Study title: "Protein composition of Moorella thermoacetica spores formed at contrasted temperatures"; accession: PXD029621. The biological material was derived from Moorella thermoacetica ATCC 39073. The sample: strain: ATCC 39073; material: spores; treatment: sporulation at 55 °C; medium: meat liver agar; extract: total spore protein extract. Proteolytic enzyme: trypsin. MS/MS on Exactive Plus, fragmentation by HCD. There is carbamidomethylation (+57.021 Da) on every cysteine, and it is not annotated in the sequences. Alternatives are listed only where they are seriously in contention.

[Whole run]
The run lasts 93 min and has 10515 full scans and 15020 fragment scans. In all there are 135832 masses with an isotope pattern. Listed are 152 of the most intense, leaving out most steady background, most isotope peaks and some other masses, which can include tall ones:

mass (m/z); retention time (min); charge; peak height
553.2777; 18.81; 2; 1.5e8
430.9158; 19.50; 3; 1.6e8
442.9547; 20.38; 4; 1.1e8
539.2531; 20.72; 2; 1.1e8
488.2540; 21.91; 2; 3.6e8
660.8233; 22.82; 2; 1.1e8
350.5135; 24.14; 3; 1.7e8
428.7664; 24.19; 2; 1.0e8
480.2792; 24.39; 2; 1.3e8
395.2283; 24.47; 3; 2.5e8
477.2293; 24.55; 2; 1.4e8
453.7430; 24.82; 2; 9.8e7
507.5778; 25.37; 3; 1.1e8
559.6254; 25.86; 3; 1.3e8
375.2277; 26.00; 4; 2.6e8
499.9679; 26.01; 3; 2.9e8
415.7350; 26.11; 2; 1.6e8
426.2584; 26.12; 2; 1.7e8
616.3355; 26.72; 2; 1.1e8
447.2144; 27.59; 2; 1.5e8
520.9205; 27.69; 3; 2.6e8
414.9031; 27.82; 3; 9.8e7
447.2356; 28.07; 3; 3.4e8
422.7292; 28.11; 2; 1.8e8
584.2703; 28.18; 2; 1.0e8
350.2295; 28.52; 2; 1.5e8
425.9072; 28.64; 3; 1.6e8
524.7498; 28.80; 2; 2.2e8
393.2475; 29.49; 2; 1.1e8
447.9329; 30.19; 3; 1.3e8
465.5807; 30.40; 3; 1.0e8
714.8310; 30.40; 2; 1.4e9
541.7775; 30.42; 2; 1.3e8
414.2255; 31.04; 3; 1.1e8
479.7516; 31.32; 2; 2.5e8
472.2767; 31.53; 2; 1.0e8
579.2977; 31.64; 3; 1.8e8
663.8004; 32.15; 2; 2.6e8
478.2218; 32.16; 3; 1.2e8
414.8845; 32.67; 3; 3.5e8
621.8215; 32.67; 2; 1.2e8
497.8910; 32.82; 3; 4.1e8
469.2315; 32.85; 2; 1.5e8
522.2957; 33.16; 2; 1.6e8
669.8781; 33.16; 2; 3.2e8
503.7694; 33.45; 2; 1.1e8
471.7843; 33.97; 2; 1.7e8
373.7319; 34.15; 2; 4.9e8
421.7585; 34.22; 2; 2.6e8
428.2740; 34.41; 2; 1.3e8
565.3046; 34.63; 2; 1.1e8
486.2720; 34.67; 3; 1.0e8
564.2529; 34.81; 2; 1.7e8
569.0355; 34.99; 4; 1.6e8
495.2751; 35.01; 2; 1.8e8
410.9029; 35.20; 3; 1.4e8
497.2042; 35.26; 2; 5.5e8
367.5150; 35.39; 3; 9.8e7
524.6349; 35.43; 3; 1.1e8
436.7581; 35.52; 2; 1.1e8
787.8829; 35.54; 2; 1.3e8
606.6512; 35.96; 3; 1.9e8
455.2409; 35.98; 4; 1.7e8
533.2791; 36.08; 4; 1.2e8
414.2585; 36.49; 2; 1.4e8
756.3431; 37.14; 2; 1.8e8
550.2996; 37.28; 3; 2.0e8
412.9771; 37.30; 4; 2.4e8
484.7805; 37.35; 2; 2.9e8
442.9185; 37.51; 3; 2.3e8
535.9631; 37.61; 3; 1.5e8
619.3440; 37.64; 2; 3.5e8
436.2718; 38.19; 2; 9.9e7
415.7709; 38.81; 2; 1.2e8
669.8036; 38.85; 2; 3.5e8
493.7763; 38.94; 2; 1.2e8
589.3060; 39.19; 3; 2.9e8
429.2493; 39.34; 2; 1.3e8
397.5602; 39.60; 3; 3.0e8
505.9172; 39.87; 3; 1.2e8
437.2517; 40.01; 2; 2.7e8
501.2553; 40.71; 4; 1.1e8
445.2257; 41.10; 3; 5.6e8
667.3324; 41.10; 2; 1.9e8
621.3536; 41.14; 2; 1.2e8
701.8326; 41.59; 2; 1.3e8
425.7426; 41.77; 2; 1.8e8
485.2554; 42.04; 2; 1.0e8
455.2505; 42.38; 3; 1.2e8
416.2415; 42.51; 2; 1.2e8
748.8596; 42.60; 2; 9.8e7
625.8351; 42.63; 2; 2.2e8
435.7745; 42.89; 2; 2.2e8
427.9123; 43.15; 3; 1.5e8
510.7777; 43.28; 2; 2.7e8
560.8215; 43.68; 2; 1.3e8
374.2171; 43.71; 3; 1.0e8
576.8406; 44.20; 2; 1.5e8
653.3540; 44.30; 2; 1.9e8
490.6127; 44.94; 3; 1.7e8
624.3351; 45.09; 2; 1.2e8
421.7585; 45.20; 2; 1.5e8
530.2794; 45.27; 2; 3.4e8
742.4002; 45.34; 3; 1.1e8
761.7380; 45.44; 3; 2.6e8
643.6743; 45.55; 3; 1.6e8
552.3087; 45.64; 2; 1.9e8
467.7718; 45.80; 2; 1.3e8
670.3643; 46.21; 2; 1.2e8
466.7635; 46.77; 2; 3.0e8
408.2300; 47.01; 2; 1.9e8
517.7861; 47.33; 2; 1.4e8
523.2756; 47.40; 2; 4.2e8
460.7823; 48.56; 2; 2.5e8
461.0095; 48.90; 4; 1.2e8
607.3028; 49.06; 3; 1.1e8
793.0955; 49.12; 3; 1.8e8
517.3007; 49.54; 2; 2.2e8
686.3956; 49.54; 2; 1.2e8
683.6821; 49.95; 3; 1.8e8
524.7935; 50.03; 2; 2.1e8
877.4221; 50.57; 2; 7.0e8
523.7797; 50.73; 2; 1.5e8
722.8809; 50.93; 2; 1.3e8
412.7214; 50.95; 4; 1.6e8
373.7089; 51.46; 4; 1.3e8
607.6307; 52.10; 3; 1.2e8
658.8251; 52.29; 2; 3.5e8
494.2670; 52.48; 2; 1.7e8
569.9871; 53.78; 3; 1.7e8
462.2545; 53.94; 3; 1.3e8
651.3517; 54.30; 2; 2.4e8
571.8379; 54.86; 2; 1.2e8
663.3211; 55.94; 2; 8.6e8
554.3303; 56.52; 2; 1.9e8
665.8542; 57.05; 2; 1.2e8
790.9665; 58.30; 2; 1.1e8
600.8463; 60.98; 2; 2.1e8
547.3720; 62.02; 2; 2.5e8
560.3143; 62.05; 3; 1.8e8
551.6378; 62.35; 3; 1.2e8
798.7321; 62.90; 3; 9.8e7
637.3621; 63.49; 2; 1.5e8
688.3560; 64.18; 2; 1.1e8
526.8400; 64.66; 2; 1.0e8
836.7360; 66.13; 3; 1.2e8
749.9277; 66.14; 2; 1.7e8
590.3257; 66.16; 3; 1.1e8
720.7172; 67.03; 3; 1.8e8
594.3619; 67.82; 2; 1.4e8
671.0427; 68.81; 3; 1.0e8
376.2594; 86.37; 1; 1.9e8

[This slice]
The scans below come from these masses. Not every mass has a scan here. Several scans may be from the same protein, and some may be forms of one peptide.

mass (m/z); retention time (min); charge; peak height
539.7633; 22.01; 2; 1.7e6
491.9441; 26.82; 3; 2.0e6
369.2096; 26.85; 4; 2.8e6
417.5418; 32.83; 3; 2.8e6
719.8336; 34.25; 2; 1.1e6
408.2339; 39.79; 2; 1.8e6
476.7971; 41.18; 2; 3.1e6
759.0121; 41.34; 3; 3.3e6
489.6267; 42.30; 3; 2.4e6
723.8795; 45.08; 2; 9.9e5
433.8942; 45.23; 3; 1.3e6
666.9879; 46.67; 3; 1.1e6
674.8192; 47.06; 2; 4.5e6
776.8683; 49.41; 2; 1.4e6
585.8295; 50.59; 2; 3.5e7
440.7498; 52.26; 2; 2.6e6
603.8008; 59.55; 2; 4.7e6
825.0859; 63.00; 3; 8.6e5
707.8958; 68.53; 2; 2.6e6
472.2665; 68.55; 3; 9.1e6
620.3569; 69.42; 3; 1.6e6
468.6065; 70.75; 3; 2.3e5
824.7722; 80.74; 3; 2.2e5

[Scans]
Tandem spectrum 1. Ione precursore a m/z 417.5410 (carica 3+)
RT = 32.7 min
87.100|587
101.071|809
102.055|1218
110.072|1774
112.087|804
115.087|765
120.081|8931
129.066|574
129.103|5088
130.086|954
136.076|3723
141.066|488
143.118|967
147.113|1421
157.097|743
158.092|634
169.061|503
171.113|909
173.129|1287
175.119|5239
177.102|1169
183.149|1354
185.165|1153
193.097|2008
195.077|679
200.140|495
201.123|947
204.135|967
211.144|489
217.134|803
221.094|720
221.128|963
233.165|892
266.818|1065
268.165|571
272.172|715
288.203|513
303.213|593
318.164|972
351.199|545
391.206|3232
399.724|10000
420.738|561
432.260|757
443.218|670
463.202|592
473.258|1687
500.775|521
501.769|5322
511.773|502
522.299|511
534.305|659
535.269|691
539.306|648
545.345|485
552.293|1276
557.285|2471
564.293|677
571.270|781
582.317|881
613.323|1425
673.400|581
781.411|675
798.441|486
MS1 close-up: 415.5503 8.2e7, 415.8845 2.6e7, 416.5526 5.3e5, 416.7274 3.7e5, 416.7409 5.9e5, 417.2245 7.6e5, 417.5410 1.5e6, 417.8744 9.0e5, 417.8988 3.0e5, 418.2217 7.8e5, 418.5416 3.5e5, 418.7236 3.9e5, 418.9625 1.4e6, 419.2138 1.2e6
Putative peptide: M(ox)TGFPICRPR (confidence 99%)
Protein: Delta-aminolevulinic acid dehydratase (Moth_1246, Q2RJ29)
Ions assigned:
y(6)^2 399.72
imm F 120.08
y(8)^2 501.77
y(1) 175.12
y(7)^2 473.26
internal PI-CO 183.15
y(9)^2 552.29
imm R-NH3 112.09
a(2) 221.09
y(2) 272.17
y(6)-NH3 781.41
y(1)-NH3 158.09
y(5)^2 351.20
internal PI 211.14
y(6) 798.44

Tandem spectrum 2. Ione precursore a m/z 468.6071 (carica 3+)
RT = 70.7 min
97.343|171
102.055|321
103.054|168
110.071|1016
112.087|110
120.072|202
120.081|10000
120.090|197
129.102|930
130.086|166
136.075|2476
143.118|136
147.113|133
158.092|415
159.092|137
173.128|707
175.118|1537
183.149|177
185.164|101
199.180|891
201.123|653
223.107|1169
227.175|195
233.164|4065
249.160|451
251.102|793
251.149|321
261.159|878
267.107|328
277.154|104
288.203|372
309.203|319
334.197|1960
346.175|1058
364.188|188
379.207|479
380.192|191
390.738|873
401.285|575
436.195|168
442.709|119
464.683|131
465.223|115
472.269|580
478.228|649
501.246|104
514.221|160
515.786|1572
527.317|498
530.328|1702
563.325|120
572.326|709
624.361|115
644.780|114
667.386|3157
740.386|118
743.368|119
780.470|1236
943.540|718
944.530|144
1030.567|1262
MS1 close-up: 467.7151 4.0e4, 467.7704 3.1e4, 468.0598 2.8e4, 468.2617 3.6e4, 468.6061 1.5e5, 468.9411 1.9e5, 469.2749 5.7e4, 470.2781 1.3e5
Putative peptide: FLISYIHEILR (confidence 99%)
Protein: Type II secretion system protein E (Moth_0335, Q2RLM0)
Ions assigned:
imm F 120.08
a(2) 233.16
y(5) 667.39
imm Y 136.08
y(5)^2 334.20
y(4) 530.33
y(8)^2 515.79
y(1) 175.12
y(8) 1030.57
y(6) 780.47
internal SY-CO 223.11
internal ISY-H2O 346.18
imm H 110.07
internal LI-CO 199.18
b(2) 261.16
y(6)^2 390.74
internal SY 251.10
y(7) 943.54
y(9)^2 572.33
internal IS-CO 173.13
internal IS 201.12
y(7)^2 472.27
y(3) 401.29
internal YI-CO 249.16
y(1)-NH3 158.09
y(2) 288.20
internal HE 267.11
internal IH 251.15
imm E 102.06
internal LI 227.18
internal IHE 380.19
internal ISY 364.19
y(9)-H2O^2 563.33
imm R-NH3 112.09
internal SYIH 501.25
internal YI 277.15

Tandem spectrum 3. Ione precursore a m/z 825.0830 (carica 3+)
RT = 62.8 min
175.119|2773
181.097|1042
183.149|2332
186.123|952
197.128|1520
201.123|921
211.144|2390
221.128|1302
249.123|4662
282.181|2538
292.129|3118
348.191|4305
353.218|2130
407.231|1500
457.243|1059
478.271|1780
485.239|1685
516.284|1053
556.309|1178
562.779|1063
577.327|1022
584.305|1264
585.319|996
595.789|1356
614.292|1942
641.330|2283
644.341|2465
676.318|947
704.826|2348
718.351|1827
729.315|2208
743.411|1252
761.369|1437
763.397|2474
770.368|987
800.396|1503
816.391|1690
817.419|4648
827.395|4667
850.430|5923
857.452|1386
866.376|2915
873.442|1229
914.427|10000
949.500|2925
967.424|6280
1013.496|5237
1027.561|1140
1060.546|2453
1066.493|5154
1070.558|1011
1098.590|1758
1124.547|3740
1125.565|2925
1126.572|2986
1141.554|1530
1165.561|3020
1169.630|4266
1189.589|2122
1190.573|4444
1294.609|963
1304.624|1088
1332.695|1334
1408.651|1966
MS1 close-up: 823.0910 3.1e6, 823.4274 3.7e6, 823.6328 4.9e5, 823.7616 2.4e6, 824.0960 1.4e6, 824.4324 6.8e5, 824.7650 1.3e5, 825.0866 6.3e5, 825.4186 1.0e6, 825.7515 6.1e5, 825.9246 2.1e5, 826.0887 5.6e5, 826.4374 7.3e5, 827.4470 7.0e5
Putative peptide: VKDNFNVPLAAYQVSGEYAM(ox)LK (confidence 99%)
Protein: Delta-aminolevulinic acid dehydratase (Moth_1246, Q2RJ29)
Ions assigned:
y(8) 914.43
y(8)-CH4SO 850.43
y(9) 1013.50
y(7) 827.40
b(7) 817.42
b(11) 1169.63
y(9)-CH4SO 949.50
internal PLA 282.18
y(7)-CH4SO 763.40
internal PLAAYQ 644.34
b(2)-NH3 211.14
y(5) 641.33
internal PLAA 353.22
b(6) 718.35
y(4) 478.27
b(10) 1098.59
y(10) 1141.55
b(7)-NH3 800.40
y(3) 407.23
b(12) 1332.70
b(9) 1027.56
y(11) 1304.62
b(4) 457.24
internal PLAAY 516.28
b(11)^2 585.32
y(6) 770.37

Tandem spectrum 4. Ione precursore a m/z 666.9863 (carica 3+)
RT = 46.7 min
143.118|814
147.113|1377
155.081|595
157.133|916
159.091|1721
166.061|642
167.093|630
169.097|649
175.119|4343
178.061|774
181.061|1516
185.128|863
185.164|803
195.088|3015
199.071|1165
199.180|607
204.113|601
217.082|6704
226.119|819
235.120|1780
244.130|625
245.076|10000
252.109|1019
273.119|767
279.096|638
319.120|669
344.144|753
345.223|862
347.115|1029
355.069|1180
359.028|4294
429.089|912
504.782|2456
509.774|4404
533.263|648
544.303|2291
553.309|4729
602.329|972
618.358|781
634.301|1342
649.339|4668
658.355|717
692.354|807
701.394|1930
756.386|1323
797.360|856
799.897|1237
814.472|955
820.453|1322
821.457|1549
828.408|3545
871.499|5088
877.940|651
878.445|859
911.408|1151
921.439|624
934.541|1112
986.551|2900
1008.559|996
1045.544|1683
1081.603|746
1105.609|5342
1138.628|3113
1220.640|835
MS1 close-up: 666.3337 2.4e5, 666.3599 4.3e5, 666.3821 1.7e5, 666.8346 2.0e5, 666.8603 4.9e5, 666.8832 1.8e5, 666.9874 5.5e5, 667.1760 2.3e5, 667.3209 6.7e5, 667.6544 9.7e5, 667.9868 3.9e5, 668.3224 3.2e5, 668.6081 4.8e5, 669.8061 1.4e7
Putative peptide: DEVGSGAYDPHGIVQEAVR (confidence 99%)
Protein: Delta-aminolevulinic acid dehydratase (Moth_1246, Q2RJ29)
Ions assigned:
b(2) 245.08
a(2) 217.08
y(10) 1105.61
y(8) 871.50
y(10)^2 553.31
y(1) 175.12
y(16)^2 828.41
internal HG 195.09
y(9)^2 504.78
y(10)-H2O^2 544.30
y(6) 701.39
internal PH 235.12
y(14)^2 756.39
y(15)^2 799.90
y(9) 1008.56
y(5) 602.33
y(7) 814.47
y(3) 345.22
y(17)^2 iso1 878.45
y(11) 1220.64
internal VGS-H2O 226.12
y(12)^2 692.35
internal GSGA 273.12
b(3) 344.14
y(17)^2 877.94
internal YD 279.10
internal HG-CO 167.09
internal VGS 244.13

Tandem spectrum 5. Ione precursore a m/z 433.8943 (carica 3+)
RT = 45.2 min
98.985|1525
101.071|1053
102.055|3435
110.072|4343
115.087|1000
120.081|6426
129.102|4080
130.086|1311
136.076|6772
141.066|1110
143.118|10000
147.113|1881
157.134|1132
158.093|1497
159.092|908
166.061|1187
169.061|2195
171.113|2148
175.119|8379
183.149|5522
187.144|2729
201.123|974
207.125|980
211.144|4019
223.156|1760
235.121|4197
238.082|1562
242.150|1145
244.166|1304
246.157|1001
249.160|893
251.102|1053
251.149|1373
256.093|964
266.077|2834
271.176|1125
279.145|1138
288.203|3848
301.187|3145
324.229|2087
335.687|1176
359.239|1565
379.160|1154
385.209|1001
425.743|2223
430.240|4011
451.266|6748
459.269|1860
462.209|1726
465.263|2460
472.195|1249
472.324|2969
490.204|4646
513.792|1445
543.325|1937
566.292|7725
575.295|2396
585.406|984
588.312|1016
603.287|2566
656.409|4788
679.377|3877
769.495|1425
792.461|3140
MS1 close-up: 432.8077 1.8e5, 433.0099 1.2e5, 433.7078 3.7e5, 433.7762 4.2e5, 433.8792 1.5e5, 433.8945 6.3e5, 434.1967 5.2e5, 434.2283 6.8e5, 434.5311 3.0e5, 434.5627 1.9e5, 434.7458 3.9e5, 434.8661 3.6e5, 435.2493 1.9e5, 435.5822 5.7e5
Putative peptide: EGSPHIIDYIR (confidence 99%)
Protein: Carbamoyl phosphate synthase large chain (carB, Q2RK40)
Ions assigned:
y(1) 175.12
y(4) 566.29
imm Y 136.08
y(3) 451.27
b(5)-H2O 490.20
imm H 110.07
y(5) 679.38
y(2) 288.20
a(1) 102.06
y(6) 792.46
b(6)-H2O 603.29
y(7)^2 465.26
b(2)-H2O 169.06
y(1)-NH3 158.09
y(8)^2 513.79
y(2)-NH3 271.18
b(3)-H2O 256.09

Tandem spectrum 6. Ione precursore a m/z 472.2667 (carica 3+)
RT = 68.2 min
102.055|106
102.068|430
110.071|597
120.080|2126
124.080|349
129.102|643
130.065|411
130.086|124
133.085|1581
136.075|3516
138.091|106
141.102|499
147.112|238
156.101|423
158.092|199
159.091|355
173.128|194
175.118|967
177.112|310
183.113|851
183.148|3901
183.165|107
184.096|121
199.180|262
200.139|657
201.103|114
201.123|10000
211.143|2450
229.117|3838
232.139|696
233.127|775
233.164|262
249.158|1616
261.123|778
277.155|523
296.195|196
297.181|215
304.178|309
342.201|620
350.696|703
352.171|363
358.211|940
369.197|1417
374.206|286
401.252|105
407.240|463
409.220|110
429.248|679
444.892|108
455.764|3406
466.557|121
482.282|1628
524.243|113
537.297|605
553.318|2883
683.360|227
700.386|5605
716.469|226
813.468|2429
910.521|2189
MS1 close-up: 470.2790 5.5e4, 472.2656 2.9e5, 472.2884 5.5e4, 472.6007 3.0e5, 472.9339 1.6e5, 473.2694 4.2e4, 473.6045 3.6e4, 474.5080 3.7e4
Putative peptide: DLIYPLFAIHGR (confidence 99%)
Protein: Delta-aminolevulinic acid dehydratase (Moth_1246, Q2RJ29)
Ions assigned:
a(2) 201.12
y(6) 700.39
internal PL-CO 183.15
b(2) 229.12
imm Y 136.08
y(8)^2 455.76
y(5) 553.32
internal PL 211.14
y(7) 813.47
y(8) 910.52
imm F 120.08
y(4) 482.28
internal IY-CO 249.16
y(3) 369.20
y(1) 175.12
internal PLF 358.21
internal YP 261.12
internal YP-CO 233.13
y(6)^2 350.70
y(2) 232.14
internal PLFA 429.25
b(3) 342.20
y(9)^2 537.30
imm H 110.07
internal IY 277.16
y(7)^2 407.24
y(3)-NH3 352.17
internal IYP 374.21
y(6)-NH3 683.36
y(1)-NH3 158.09

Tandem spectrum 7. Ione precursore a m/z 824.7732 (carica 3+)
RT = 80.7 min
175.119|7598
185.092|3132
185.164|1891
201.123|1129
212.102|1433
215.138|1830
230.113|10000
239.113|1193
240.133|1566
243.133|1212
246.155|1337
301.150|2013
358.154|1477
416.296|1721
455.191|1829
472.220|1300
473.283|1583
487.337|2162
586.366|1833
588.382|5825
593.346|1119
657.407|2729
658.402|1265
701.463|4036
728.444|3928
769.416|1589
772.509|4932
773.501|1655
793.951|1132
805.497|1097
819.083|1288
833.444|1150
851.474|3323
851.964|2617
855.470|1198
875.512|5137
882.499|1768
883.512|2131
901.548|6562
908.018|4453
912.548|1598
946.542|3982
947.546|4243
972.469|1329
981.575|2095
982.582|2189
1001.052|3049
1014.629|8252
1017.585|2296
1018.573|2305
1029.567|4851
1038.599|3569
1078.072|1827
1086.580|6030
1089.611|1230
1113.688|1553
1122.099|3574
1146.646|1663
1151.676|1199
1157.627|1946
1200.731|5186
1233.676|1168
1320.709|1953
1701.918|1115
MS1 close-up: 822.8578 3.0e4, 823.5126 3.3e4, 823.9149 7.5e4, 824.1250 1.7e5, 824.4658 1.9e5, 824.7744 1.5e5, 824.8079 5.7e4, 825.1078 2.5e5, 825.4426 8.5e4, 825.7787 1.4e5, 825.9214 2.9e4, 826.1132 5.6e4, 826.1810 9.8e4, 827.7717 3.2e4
Putative peptide: SAAANGWLDEEKSVLEALTAIKR (confidence 99%)
Protein: Delta-aminolevulinic acid dehydratase (Moth_1246, Q2RJ29)
Ions assigned:
b(3) 230.11
y(9) 1014.63
y(1) 175.12
y(8) 901.55
y(19)^2 1086.58
y(5) 588.38
y(11) 1200.73
y(7) 772.51
y(18)^2 1029.57
y(16)^2 908.02
y(6) 701.46
y(20)^2 1122.10
y(15)^2 851.47
y(17)^2 1001.05
y(4) 487.34
b(4) 301.15
y(21)^2 1157.63
internal LT 215.14
b(6)-NH3 455.19
y(19)-NH3^2 1078.07
y(3) 416.30
y(10) 1113.69
b(3)-H2O 212.10
b(6) 472.22
parent-NH3^3 819.08
internal LE 243.13
y(14)^2 793.95
y(15) 1701.92

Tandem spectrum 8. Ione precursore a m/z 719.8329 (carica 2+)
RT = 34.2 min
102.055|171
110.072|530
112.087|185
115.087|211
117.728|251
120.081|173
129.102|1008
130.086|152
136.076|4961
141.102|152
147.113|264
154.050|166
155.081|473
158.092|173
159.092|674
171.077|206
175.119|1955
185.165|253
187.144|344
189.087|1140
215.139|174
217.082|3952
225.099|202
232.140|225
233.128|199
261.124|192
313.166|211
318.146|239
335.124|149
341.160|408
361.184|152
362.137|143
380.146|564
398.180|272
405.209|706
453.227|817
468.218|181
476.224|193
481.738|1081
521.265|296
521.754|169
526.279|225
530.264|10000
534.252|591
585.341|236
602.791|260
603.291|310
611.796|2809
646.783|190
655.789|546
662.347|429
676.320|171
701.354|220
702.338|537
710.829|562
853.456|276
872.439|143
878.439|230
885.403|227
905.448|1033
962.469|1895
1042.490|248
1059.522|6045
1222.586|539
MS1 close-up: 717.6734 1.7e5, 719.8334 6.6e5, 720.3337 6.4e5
Putative peptide: unknown

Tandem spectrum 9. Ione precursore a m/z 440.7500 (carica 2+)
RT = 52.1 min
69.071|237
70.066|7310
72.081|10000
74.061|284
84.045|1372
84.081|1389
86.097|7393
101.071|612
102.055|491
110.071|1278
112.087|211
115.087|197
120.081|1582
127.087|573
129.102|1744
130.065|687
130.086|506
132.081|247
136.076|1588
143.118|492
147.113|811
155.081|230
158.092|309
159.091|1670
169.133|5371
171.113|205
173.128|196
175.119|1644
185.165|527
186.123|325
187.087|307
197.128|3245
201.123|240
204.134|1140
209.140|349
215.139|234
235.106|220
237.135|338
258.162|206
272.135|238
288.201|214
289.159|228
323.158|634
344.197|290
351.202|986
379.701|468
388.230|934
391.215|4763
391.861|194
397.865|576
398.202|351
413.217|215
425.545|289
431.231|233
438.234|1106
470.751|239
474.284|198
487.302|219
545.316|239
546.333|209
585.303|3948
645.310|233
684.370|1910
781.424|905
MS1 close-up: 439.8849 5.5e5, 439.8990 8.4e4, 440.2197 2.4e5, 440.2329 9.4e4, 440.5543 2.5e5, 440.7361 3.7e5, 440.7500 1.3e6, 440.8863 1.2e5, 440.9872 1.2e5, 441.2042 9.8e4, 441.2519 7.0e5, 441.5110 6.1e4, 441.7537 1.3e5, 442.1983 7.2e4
Putative peptide: VPVFSFGK (confidence 99%)
Protein: Carbamoyl phosphate synthase large chain (carB, Q2RK40)
Ions assigned:
imm V 72.08
imm P 70.07
a(2) 169.13
y(7)^2 391.22
y(5) 585.30
b(2) 197.13
y(6) 684.37
y(1)-H2O 129.10
imm F 120.08
imm K-NH3 84.08
y(2) 204.13
y(4) 438.23
y(3) 351.20
y(7) 781.42
y(1) 147.11
y(1)-NH3 130.09
y(2)-H2O 186.12
internal PVF 344.20
internal PVFS 431.23
internal FS 235.11

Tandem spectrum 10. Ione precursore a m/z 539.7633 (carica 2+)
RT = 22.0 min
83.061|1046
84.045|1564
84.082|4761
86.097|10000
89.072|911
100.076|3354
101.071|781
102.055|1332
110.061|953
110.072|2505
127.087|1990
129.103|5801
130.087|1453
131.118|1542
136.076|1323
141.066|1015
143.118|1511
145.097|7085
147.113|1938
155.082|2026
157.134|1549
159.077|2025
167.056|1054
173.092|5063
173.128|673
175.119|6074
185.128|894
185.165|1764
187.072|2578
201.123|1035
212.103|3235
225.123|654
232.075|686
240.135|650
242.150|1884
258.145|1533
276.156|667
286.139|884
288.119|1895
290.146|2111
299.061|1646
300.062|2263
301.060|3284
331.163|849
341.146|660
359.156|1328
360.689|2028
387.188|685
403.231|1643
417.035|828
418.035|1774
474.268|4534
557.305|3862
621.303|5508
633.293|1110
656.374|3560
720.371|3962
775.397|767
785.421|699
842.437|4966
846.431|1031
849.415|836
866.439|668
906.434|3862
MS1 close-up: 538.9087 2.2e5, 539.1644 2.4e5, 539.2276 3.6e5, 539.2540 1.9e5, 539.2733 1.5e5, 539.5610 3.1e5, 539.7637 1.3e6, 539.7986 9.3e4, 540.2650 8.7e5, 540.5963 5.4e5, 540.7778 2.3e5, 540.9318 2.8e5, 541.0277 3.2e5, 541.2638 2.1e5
Putative peptide: ATGEVM(ox)AIDR (confidence 99%)
Protein: Carbamoyl phosphate synthase large chain (carB, Q2RK40)
Ions assigned:
imm L/I 86.10
a(2) 145.10
y(1) 175.12
y(5) 621.30
b(2) 173.09
y(8)-CH4SO 842.44
y(4) 474.27
y(6) 720.37
y(5)-CH4SO 557.31
y(8) 906.43
y(6)-CH4SO 656.37
b(3)-H2O 212.10
internal GE 187.07
y(2) 290.15
y(6)^2 360.69
b(2)-H2O 155.08
internal TG 159.08
internal TGE 288.12
y(3) 403.23
imm E-H2O 84.05
internal AI-CO 157.13
imm E 102.06
b(4) 359.16
internal TG-H2O 141.07
internal AI 185.13
internal GEV 286.14
a(4) 331.16
y(7) 849.42
y(7)-CH4SO 785.42
internal TGEV 387.19
b(4)-H2O 341.15

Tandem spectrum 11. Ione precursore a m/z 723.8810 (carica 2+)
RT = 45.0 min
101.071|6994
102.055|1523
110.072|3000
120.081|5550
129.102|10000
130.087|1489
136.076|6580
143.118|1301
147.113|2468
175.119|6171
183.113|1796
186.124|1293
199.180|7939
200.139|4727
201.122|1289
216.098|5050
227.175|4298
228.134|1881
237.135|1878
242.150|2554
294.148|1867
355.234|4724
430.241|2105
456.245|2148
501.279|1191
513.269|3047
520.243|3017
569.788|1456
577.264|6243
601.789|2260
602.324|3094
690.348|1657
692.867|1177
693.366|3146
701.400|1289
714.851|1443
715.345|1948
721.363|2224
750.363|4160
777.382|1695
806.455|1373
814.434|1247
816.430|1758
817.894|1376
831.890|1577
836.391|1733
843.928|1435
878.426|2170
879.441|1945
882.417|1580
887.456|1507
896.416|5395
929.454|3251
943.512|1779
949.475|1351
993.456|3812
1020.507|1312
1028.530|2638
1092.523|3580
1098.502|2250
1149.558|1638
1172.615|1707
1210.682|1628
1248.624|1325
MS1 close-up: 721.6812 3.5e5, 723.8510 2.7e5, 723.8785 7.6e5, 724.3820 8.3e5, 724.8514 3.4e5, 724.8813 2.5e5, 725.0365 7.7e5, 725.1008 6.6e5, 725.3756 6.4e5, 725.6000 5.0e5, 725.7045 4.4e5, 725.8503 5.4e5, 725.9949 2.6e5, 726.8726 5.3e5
Putative peptide: LLQVDTSLGPEM(ox)K (confidence 99%)
Protein: Carbamoyl phosphate synthase large chain (carB, Q2RK40)
Ions assigned:
y(1)-H2O 129.10
a(2) 199.18
imm Q 101.07
y(5) 577.26
b(3) 355.23
b(2) 227.18
y(9) 993.46
y(10) 1092.52
y(9)-CH4SO 929.45
y(5)-CH4SO 513.27
y(4) 520.24
y(10)-CH4SO 1028.53
y(1) 147.11
y(11)-H2O^2 601.79
y(8) 878.43
y(4)-CH4SO 456.25
y(2) 294.15
y(7) 777.38
y(6) 690.35
imm E 102.06
y(1)-NH3 130.09
y(8)-CH4SO 814.43

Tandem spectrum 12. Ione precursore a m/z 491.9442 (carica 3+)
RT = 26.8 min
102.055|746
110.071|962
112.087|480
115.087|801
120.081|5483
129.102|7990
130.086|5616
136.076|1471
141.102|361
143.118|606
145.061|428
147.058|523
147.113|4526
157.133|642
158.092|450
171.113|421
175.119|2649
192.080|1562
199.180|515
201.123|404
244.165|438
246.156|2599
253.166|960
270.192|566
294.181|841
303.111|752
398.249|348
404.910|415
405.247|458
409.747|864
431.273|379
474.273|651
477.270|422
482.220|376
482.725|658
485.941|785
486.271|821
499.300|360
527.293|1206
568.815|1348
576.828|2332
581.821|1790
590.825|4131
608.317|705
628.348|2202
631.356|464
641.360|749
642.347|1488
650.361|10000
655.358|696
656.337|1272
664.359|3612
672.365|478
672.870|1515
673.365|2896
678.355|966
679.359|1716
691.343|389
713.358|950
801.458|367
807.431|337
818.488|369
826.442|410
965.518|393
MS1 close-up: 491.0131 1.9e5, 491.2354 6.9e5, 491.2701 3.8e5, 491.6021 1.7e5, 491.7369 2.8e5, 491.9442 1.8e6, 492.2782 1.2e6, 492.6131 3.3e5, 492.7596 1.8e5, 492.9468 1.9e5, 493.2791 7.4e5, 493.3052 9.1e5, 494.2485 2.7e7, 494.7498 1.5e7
Putative peptide: LRQEEGIRPTFK (confidence 99%)
Protein: Carbamoyl phosphate synthase large chain (carB, Q2RK40)
Ions assigned:
y(1)-H2O 129.10
y(1)-NH3 130.09
imm F 120.08
y(1) 147.11
b(10)^2 590.83
b(11)^2 664.36
b(10)-H2O^2 581.82
b(5) 656.34
b(4) 527.29
b(2)-NH3 253.17
b(6) 713.36
y(7)^2 409.75
y(2) 294.18
parent-NH3^3 486.27
parent-H2O^3 485.94
imm E 102.06
b(11)-H2O^2 655.36
y(8)^2 474.27
internal GI-CO 143.12
b(2) 270.19
imm R-NH3 112.09
y(5)-NH3 631.36
internal GI 171.11
b(7) 826.44
b(8)-NH3 965.52
y(7) 818.49
y(7)-NH3 801.46
a(4) 499.30
b(3) 398.25

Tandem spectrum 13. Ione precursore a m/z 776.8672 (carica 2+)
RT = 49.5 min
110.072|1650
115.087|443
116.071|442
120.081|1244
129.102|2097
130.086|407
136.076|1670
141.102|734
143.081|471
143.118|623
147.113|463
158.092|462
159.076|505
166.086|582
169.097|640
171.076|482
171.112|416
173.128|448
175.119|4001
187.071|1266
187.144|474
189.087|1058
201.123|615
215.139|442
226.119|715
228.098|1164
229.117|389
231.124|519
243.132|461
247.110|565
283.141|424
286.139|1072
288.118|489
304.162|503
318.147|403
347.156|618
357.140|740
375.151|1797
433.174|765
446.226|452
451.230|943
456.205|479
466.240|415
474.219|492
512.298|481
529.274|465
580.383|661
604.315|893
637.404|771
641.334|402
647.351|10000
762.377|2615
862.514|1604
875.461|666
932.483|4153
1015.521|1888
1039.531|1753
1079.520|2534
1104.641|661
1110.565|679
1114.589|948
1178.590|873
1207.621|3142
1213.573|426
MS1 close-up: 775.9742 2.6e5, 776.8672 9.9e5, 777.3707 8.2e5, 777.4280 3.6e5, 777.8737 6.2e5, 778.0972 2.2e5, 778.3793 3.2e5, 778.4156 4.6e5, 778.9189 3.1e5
Putative peptide: STGEVM(ox)GIDPVFER (confidence 99%)
Protein: Carbamoyl phosphate synthase large chain (carB, Q2RK40)
Ions assigned:
y(5) 647.35
y(8) 932.48
y(1) 175.12
y(6) 762.38
y(9) 1079.52
y(9)-CH4SO 1015.52
b(4) 375.15
internal GE 187.07
imm F 120.08
b(3)-H2O 228.10
internal GEV 286.14
b(2) 189.09
y(10)-CH4SO 1114.59
y(3) 451.23
y(10) 1178.59
internal GEVM(ox) 433.17
b(4)-H2O 357.14
y(7) 875.46
internal GI-CO 143.12
a(4) 347.16
internal EV-CO 201.12
internal VM(ox) 247.11
internal TG 159.08
y(2) 304.16
b(5) 474.22
internal TGE 288.12
b(2)-H2O 171.08
b(5)-H2O 456.21
y(1)-NH3 158.09
a(5) 446.23
internal GI 171.11
internal M(ox)GI 318.15
internal EV 229.12

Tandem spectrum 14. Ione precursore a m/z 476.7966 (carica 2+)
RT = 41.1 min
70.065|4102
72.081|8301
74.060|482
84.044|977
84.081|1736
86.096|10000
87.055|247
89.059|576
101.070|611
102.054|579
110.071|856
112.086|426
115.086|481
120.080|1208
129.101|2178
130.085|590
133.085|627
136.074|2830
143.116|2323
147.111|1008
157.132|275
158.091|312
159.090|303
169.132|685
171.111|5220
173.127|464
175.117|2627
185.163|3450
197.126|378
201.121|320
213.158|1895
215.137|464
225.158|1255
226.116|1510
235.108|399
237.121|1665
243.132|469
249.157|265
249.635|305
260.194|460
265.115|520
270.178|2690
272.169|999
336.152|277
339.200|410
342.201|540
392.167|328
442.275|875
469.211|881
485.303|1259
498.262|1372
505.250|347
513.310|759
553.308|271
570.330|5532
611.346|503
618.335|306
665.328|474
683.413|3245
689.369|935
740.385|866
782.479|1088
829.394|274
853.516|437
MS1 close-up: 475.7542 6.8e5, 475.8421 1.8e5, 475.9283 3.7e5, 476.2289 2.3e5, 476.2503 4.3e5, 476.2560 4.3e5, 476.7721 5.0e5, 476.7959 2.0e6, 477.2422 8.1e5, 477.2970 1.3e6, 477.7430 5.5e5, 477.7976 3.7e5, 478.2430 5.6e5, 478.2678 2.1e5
Putative peptide: VAVLGAGPIR (confidence 90%)
Protein: Carbamoyl phosphate synthase large chain (carB, Q2RK40)
Ions assigned:
imm L/I 86.10
imm V 72.08
y(6) 570.33
b(2) 171.11
imm P 70.07
internal VL-CO 185.16
y(7) 683.41
b(3) 270.18
y(1) 175.12
a(2) 143.12
internal VL 213.16
internal AGP 226.12
y(8) 782.48
y(4) 442.28
y(5) 513.31
y(9) 853.52
imm R-NH3 112.09
internal AGPI 339.20
y(1)-NH3 158.09
y(6)-NH3 553.31
Probably co-isolated: TYALLGCR (2+, m/z 477.25): b(2) 265.12, b(3) 336.15, y(3) 392.17, y(4) 505.25, y(5) 618.34, y(6) 689.37

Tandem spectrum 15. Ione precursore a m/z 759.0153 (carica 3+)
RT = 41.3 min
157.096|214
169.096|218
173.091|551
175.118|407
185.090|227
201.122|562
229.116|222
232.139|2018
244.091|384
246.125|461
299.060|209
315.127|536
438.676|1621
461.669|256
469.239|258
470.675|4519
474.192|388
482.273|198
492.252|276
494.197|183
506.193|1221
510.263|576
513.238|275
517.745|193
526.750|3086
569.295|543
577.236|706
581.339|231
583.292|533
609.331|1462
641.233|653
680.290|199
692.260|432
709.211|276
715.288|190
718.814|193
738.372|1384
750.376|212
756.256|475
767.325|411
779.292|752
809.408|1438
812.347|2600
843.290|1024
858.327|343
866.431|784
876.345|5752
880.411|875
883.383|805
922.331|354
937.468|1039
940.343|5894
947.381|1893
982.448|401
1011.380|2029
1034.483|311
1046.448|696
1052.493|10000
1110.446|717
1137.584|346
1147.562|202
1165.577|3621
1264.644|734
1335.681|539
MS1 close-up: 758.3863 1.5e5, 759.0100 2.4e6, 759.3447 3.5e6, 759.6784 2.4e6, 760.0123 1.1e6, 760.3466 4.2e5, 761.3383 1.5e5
Putative peptide: TALSHVEAGADIVAPSDM(ox)M(ox)DGR (confidence 99%)
Protein: Delta-aminolevulinic acid dehydratase (Moth_1246, Q2RJ29)
Ions assigned:
b(11) 1052.49
y(8) 940.34
y(8)-CH4SO 876.35
y(8)^2 470.68
b(12) 1165.58
b(11)^2 526.75
y(9) 1011.38
y(2) 232.14
y(9)-CH4SO 947.38
y(8)-CH4SO^2 438.68
b(6) 609.33
b(8) 809.41
b(7) 738.37
y(9)^2 506.19
b(10) 937.47
y(7) 843.29
y(17)^2 883.38
b(9) 866.43
y(7)-CH4SO 779.29
b(13) 1264.64
y(10) 1110.45
y(5)-CH4SO 577.24
y(10)-CH4SO 1046.45
y(5) 641.23
b(5) 510.26
internal LS 201.12
b(2) 173.09
b(14) 1335.68
internal AGAD 315.13
b(12)^2 583.29
y(6) 756.26
y(6)-CH4SO 692.26
y(1) 175.12
y(9)-CH4SO^2 474.19
internal GAD 244.09
y(8)-H2O 922.33
a(12) 1137.58
b(11)-H2O 1034.48
b(5)-H2O 492.25
internal PSDM(ox)M(ox)D 709.21
b(10)^2 469.24
y(8)-H2O^2 461.67
a(6) 581.34
internal PS 185.09
internal VE 229.12
internal AP 169.10
internal PS-CO 157.10
b(12)-H2O 1147.56
b(11)-H2O^2 517.75
y(4) 494.20

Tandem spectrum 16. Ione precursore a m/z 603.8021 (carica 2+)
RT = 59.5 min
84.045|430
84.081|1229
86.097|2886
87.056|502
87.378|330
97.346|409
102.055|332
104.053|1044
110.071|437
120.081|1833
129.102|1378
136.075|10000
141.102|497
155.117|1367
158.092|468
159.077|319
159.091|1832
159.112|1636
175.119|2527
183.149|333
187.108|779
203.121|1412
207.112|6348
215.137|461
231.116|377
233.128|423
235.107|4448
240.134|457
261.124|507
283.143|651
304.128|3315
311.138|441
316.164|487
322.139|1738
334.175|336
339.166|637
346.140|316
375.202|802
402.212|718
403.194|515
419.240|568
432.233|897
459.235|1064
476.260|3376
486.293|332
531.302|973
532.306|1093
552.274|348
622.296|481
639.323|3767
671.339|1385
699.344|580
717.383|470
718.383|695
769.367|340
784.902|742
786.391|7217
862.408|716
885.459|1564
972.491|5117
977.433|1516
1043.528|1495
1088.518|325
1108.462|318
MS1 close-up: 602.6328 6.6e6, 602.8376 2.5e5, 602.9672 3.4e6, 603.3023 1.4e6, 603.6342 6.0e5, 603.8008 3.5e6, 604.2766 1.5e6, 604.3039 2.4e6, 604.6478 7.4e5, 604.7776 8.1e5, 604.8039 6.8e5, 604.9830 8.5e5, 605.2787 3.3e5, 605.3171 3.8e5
Putative peptide: YASVFYGPFR (confidence 99%)
Protein: Delta-aminolevulinic acid dehydratase (Moth_1246, Q2RJ29)
Ions assigned:
imm Y 136.08
y(6) 786.39
a(2) 207.11
y(8) 972.49
b(2) 235.11
y(5) 639.32
y(4) 476.26
b(3)-H2O 304.13
y(1) 175.12
imm F 120.08
b(3) 322.14
internal SV-CO 159.11
y(7) 885.46
y(9) 1043.53
y(4)-NH3 459.24
internal SV 187.11
y(3)-NH3 402.21
internal FY-CO 283.14
y(3) 419.24
b(4)-H2O 403.19
internal SVF-H2O 316.16
y(5)-NH3 622.30
y(1)-NH3 158.09
internal FY 311.14
y(6)-NH3 769.37
internal SVF 334.18
internal AS 159.08

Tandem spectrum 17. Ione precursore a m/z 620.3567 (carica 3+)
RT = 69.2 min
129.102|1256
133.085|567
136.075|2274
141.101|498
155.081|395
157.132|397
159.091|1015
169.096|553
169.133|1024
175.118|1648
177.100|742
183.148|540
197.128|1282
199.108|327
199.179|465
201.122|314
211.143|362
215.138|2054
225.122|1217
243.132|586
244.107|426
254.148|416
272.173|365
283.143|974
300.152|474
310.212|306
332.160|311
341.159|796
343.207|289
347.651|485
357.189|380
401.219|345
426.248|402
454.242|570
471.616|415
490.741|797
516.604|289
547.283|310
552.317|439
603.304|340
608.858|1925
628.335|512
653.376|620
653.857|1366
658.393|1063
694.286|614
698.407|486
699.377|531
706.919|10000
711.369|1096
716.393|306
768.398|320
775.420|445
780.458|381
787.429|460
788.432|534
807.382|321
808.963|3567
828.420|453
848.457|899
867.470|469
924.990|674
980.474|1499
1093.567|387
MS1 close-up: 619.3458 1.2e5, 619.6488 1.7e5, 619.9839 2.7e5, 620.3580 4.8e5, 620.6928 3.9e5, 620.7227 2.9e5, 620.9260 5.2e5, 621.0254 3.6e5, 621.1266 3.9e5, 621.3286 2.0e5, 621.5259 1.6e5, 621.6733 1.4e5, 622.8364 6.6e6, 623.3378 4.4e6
Putative peptide: ELGFPVLVRPSYVLGGR (confidence 99%)
Protein: Carbamoyl phosphate synthase large chain (carB, Q2RK40)
Ions assigned:
y(13)^2 706.92
y(15)^2 808.96
imm Y 136.08
a(2) 215.14
y(11)^2 608.86
y(1) 175.12
internal PV 197.13
b(2)-H2O 225.12
y(12)^2 658.39
internal PV-CO 169.13
y(8) 848.46
b(2) 243.13
y(13)-NH3^2 698.41
b(3) 300.15
y(10)^2 552.32
y(14)^2 780.46
internal GFPV 401.22
internal PVL 310.21

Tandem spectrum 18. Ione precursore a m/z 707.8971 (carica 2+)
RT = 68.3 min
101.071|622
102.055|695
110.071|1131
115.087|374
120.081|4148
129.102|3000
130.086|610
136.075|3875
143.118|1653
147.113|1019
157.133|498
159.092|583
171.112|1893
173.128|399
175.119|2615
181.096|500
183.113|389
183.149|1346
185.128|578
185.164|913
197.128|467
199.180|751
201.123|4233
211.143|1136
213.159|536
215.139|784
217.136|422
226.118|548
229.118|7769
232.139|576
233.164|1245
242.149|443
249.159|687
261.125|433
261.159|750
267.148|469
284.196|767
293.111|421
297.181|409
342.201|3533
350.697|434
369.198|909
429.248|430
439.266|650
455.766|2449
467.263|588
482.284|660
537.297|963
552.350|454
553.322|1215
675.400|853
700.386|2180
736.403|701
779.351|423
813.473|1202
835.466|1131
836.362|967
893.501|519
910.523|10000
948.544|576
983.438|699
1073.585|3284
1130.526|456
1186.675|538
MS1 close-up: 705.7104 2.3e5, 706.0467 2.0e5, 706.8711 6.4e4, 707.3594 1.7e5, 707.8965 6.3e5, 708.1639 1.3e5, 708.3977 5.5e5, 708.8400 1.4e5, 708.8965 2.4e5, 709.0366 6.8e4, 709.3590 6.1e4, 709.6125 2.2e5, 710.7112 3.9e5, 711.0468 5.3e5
The same neutral mass as scan 6, at another charge and at about the same time. The peaks in common include scan 6's y(4), y(5), y(6), y(6)^2, y(7), y(8), y(8)^2 and y(9)^2.
Putative peptide: DLIYPLFAIHGR (confidence 99%)
Protein: Delta-aminolevulinic acid dehydratase (Moth_1246, Q2RJ29)
Ions assigned:
y(8) 910.52
b(2) 229.12
a(2) 201.12
imm F 120.08
imm Y 136.08
b(3) 342.20
y(9) 1073.59
y(1) 175.12
y(8)^2 455.77
y(6) 700.39
internal PL-CO 183.15
internal LF-CO 233.16
y(5) 553.32
y(7) 813.47
internal PL 211.14
imm H 110.07
y(9)^2 537.30
y(3) 369.20
internal LF 261.16
y(4) 482.28
internal AI 185.13
y(2) 232.14
y(10) 1186.68
y(8)-NH3 893.50
internal AI-CO 157.13
y(6)^2 350.70
internal YP 261.13
internal PLFA 429.25

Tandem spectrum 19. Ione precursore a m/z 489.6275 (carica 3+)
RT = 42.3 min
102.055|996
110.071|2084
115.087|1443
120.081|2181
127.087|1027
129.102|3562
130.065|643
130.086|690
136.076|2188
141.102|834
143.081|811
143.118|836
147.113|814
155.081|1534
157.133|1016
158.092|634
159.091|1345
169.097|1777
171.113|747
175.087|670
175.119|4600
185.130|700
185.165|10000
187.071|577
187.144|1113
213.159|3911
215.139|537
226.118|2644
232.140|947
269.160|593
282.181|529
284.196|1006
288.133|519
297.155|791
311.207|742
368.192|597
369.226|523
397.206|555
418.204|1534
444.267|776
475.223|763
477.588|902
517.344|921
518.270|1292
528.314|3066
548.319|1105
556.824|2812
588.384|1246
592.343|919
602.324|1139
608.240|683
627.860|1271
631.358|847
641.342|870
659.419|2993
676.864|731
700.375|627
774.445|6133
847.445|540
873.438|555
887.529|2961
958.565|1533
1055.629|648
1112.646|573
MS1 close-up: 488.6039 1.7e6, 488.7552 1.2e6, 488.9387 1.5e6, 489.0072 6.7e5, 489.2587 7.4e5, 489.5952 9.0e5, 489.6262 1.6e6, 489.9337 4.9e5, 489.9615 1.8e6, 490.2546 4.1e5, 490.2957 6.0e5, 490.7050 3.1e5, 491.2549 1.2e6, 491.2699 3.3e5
Putative peptide: LVAAGPALDAATLKR (confidence 99%)
Protein: Carbamoyl phosphate synthase large chain (carB, Q2RK40)
Ions assigned:
a(2) 185.17
y(7) 774.45
y(1) 175.12
b(2) 213.16
y(10)^2 528.31
y(6) 659.42
y(8) 887.53
y(11)^2 556.82
internal AGP 226.12
internal PA 169.10
internal GP 155.08
y(9) 958.57
internal AA-CO 115.09
y(13)^2 627.86
y(5) 588.38
internal TL-CO 187.14
internal GP-CO 127.09
internal AL-CO 157.13
b(3) 284.20
y(4) 517.34
y(12)^2 592.34
internal VA-CO 143.12
internal PA-CO 141.10
internal AA 143.08
internal AAGP 297.16
y(8)^2 444.27
internal VA 171.11
internal AL 185.13
y(1)-NH3 158.09
internal DA 187.07
y(11) 1112.65
internal PALD 397.21
internal TL 215.14
internal PAL 282.18

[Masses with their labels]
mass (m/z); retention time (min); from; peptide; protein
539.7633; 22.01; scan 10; ATGEVM(ox)AIDR; carB
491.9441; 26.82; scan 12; LRQEEGIRPTFK; carB
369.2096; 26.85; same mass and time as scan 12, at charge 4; LRQEEGIRPTFK; carB
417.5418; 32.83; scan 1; M(ox)TGFPICRPR; Delta-aminolevulinic acid dehydratase (Q2RJ29)
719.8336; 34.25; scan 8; unlabelled; -
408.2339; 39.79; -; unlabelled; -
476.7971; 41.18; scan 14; VAVLGAGPIR; carB
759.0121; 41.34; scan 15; TALSHVEAGADIVAPSDM(ox)M(ox)DGR; Delta-aminolevulinic acid dehydratase (Q2RJ29)
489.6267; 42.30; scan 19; LVAAGPALDAATLKR; carB
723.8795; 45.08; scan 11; LLQVDTSLGPEM(ox)K; carB
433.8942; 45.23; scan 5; EGSPHIIDYIR; carB
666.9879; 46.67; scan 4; DEVGSGAYDPHGIVQEAVR; Delta-aminolevulinic acid dehydratase (Q2RJ29)
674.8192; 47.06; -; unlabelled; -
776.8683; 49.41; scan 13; STGEVM(ox)GIDPVFER; carB
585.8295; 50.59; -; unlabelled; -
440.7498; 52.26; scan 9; VPVFSFGK; carB
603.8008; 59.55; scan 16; YASVFYGPFR; Delta-aminolevulinic acid dehydratase (Q2RJ29)
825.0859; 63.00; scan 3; VKDNFNVPLAAYQVSGEYAM(ox)LK; Delta-aminolevulinic acid dehydratase (Q2RJ29)
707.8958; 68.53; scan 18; DLIYPLFAIHGR; Delta-aminolevulinic acid dehydratase (Q2RJ29)
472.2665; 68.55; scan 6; DLIYPLFAIHGR; Delta-aminolevulinic acid dehydratase (Q2RJ29)
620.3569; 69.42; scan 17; ELGFPVLVRPSYVLGGR; carB
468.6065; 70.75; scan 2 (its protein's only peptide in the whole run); FLISYIHEILR; Type II secretion system protein E (Q2RLM0) (rests on one peptide)
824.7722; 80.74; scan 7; SAAANGWLDEEKSVLEALTAIKR; Delta-aminolevulinic acid dehydratase (Q2RJ29)

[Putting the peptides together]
- Scans 1, 3, 4, 6, 7, 15, 16 and 18: 7 peptides of Delta-aminolevulinic acid dehydratase (Moth_1246, Q2RJ29). These scans cover residues 1-10, 31-42, 87-105, 151-172, 197-206 and 261-305 of its 324 residues.
- Scans 5, 9, 10, 11, 12, 13, 14, 17 and 19: 9 peptides of Carbamoyl phosphate synthase large chain (carB, Q2RK40). These scans cover residues 368-377, 462-476, 501-512, 546-555, 691-707, 877-911 and 981-991 of its 1063 residues.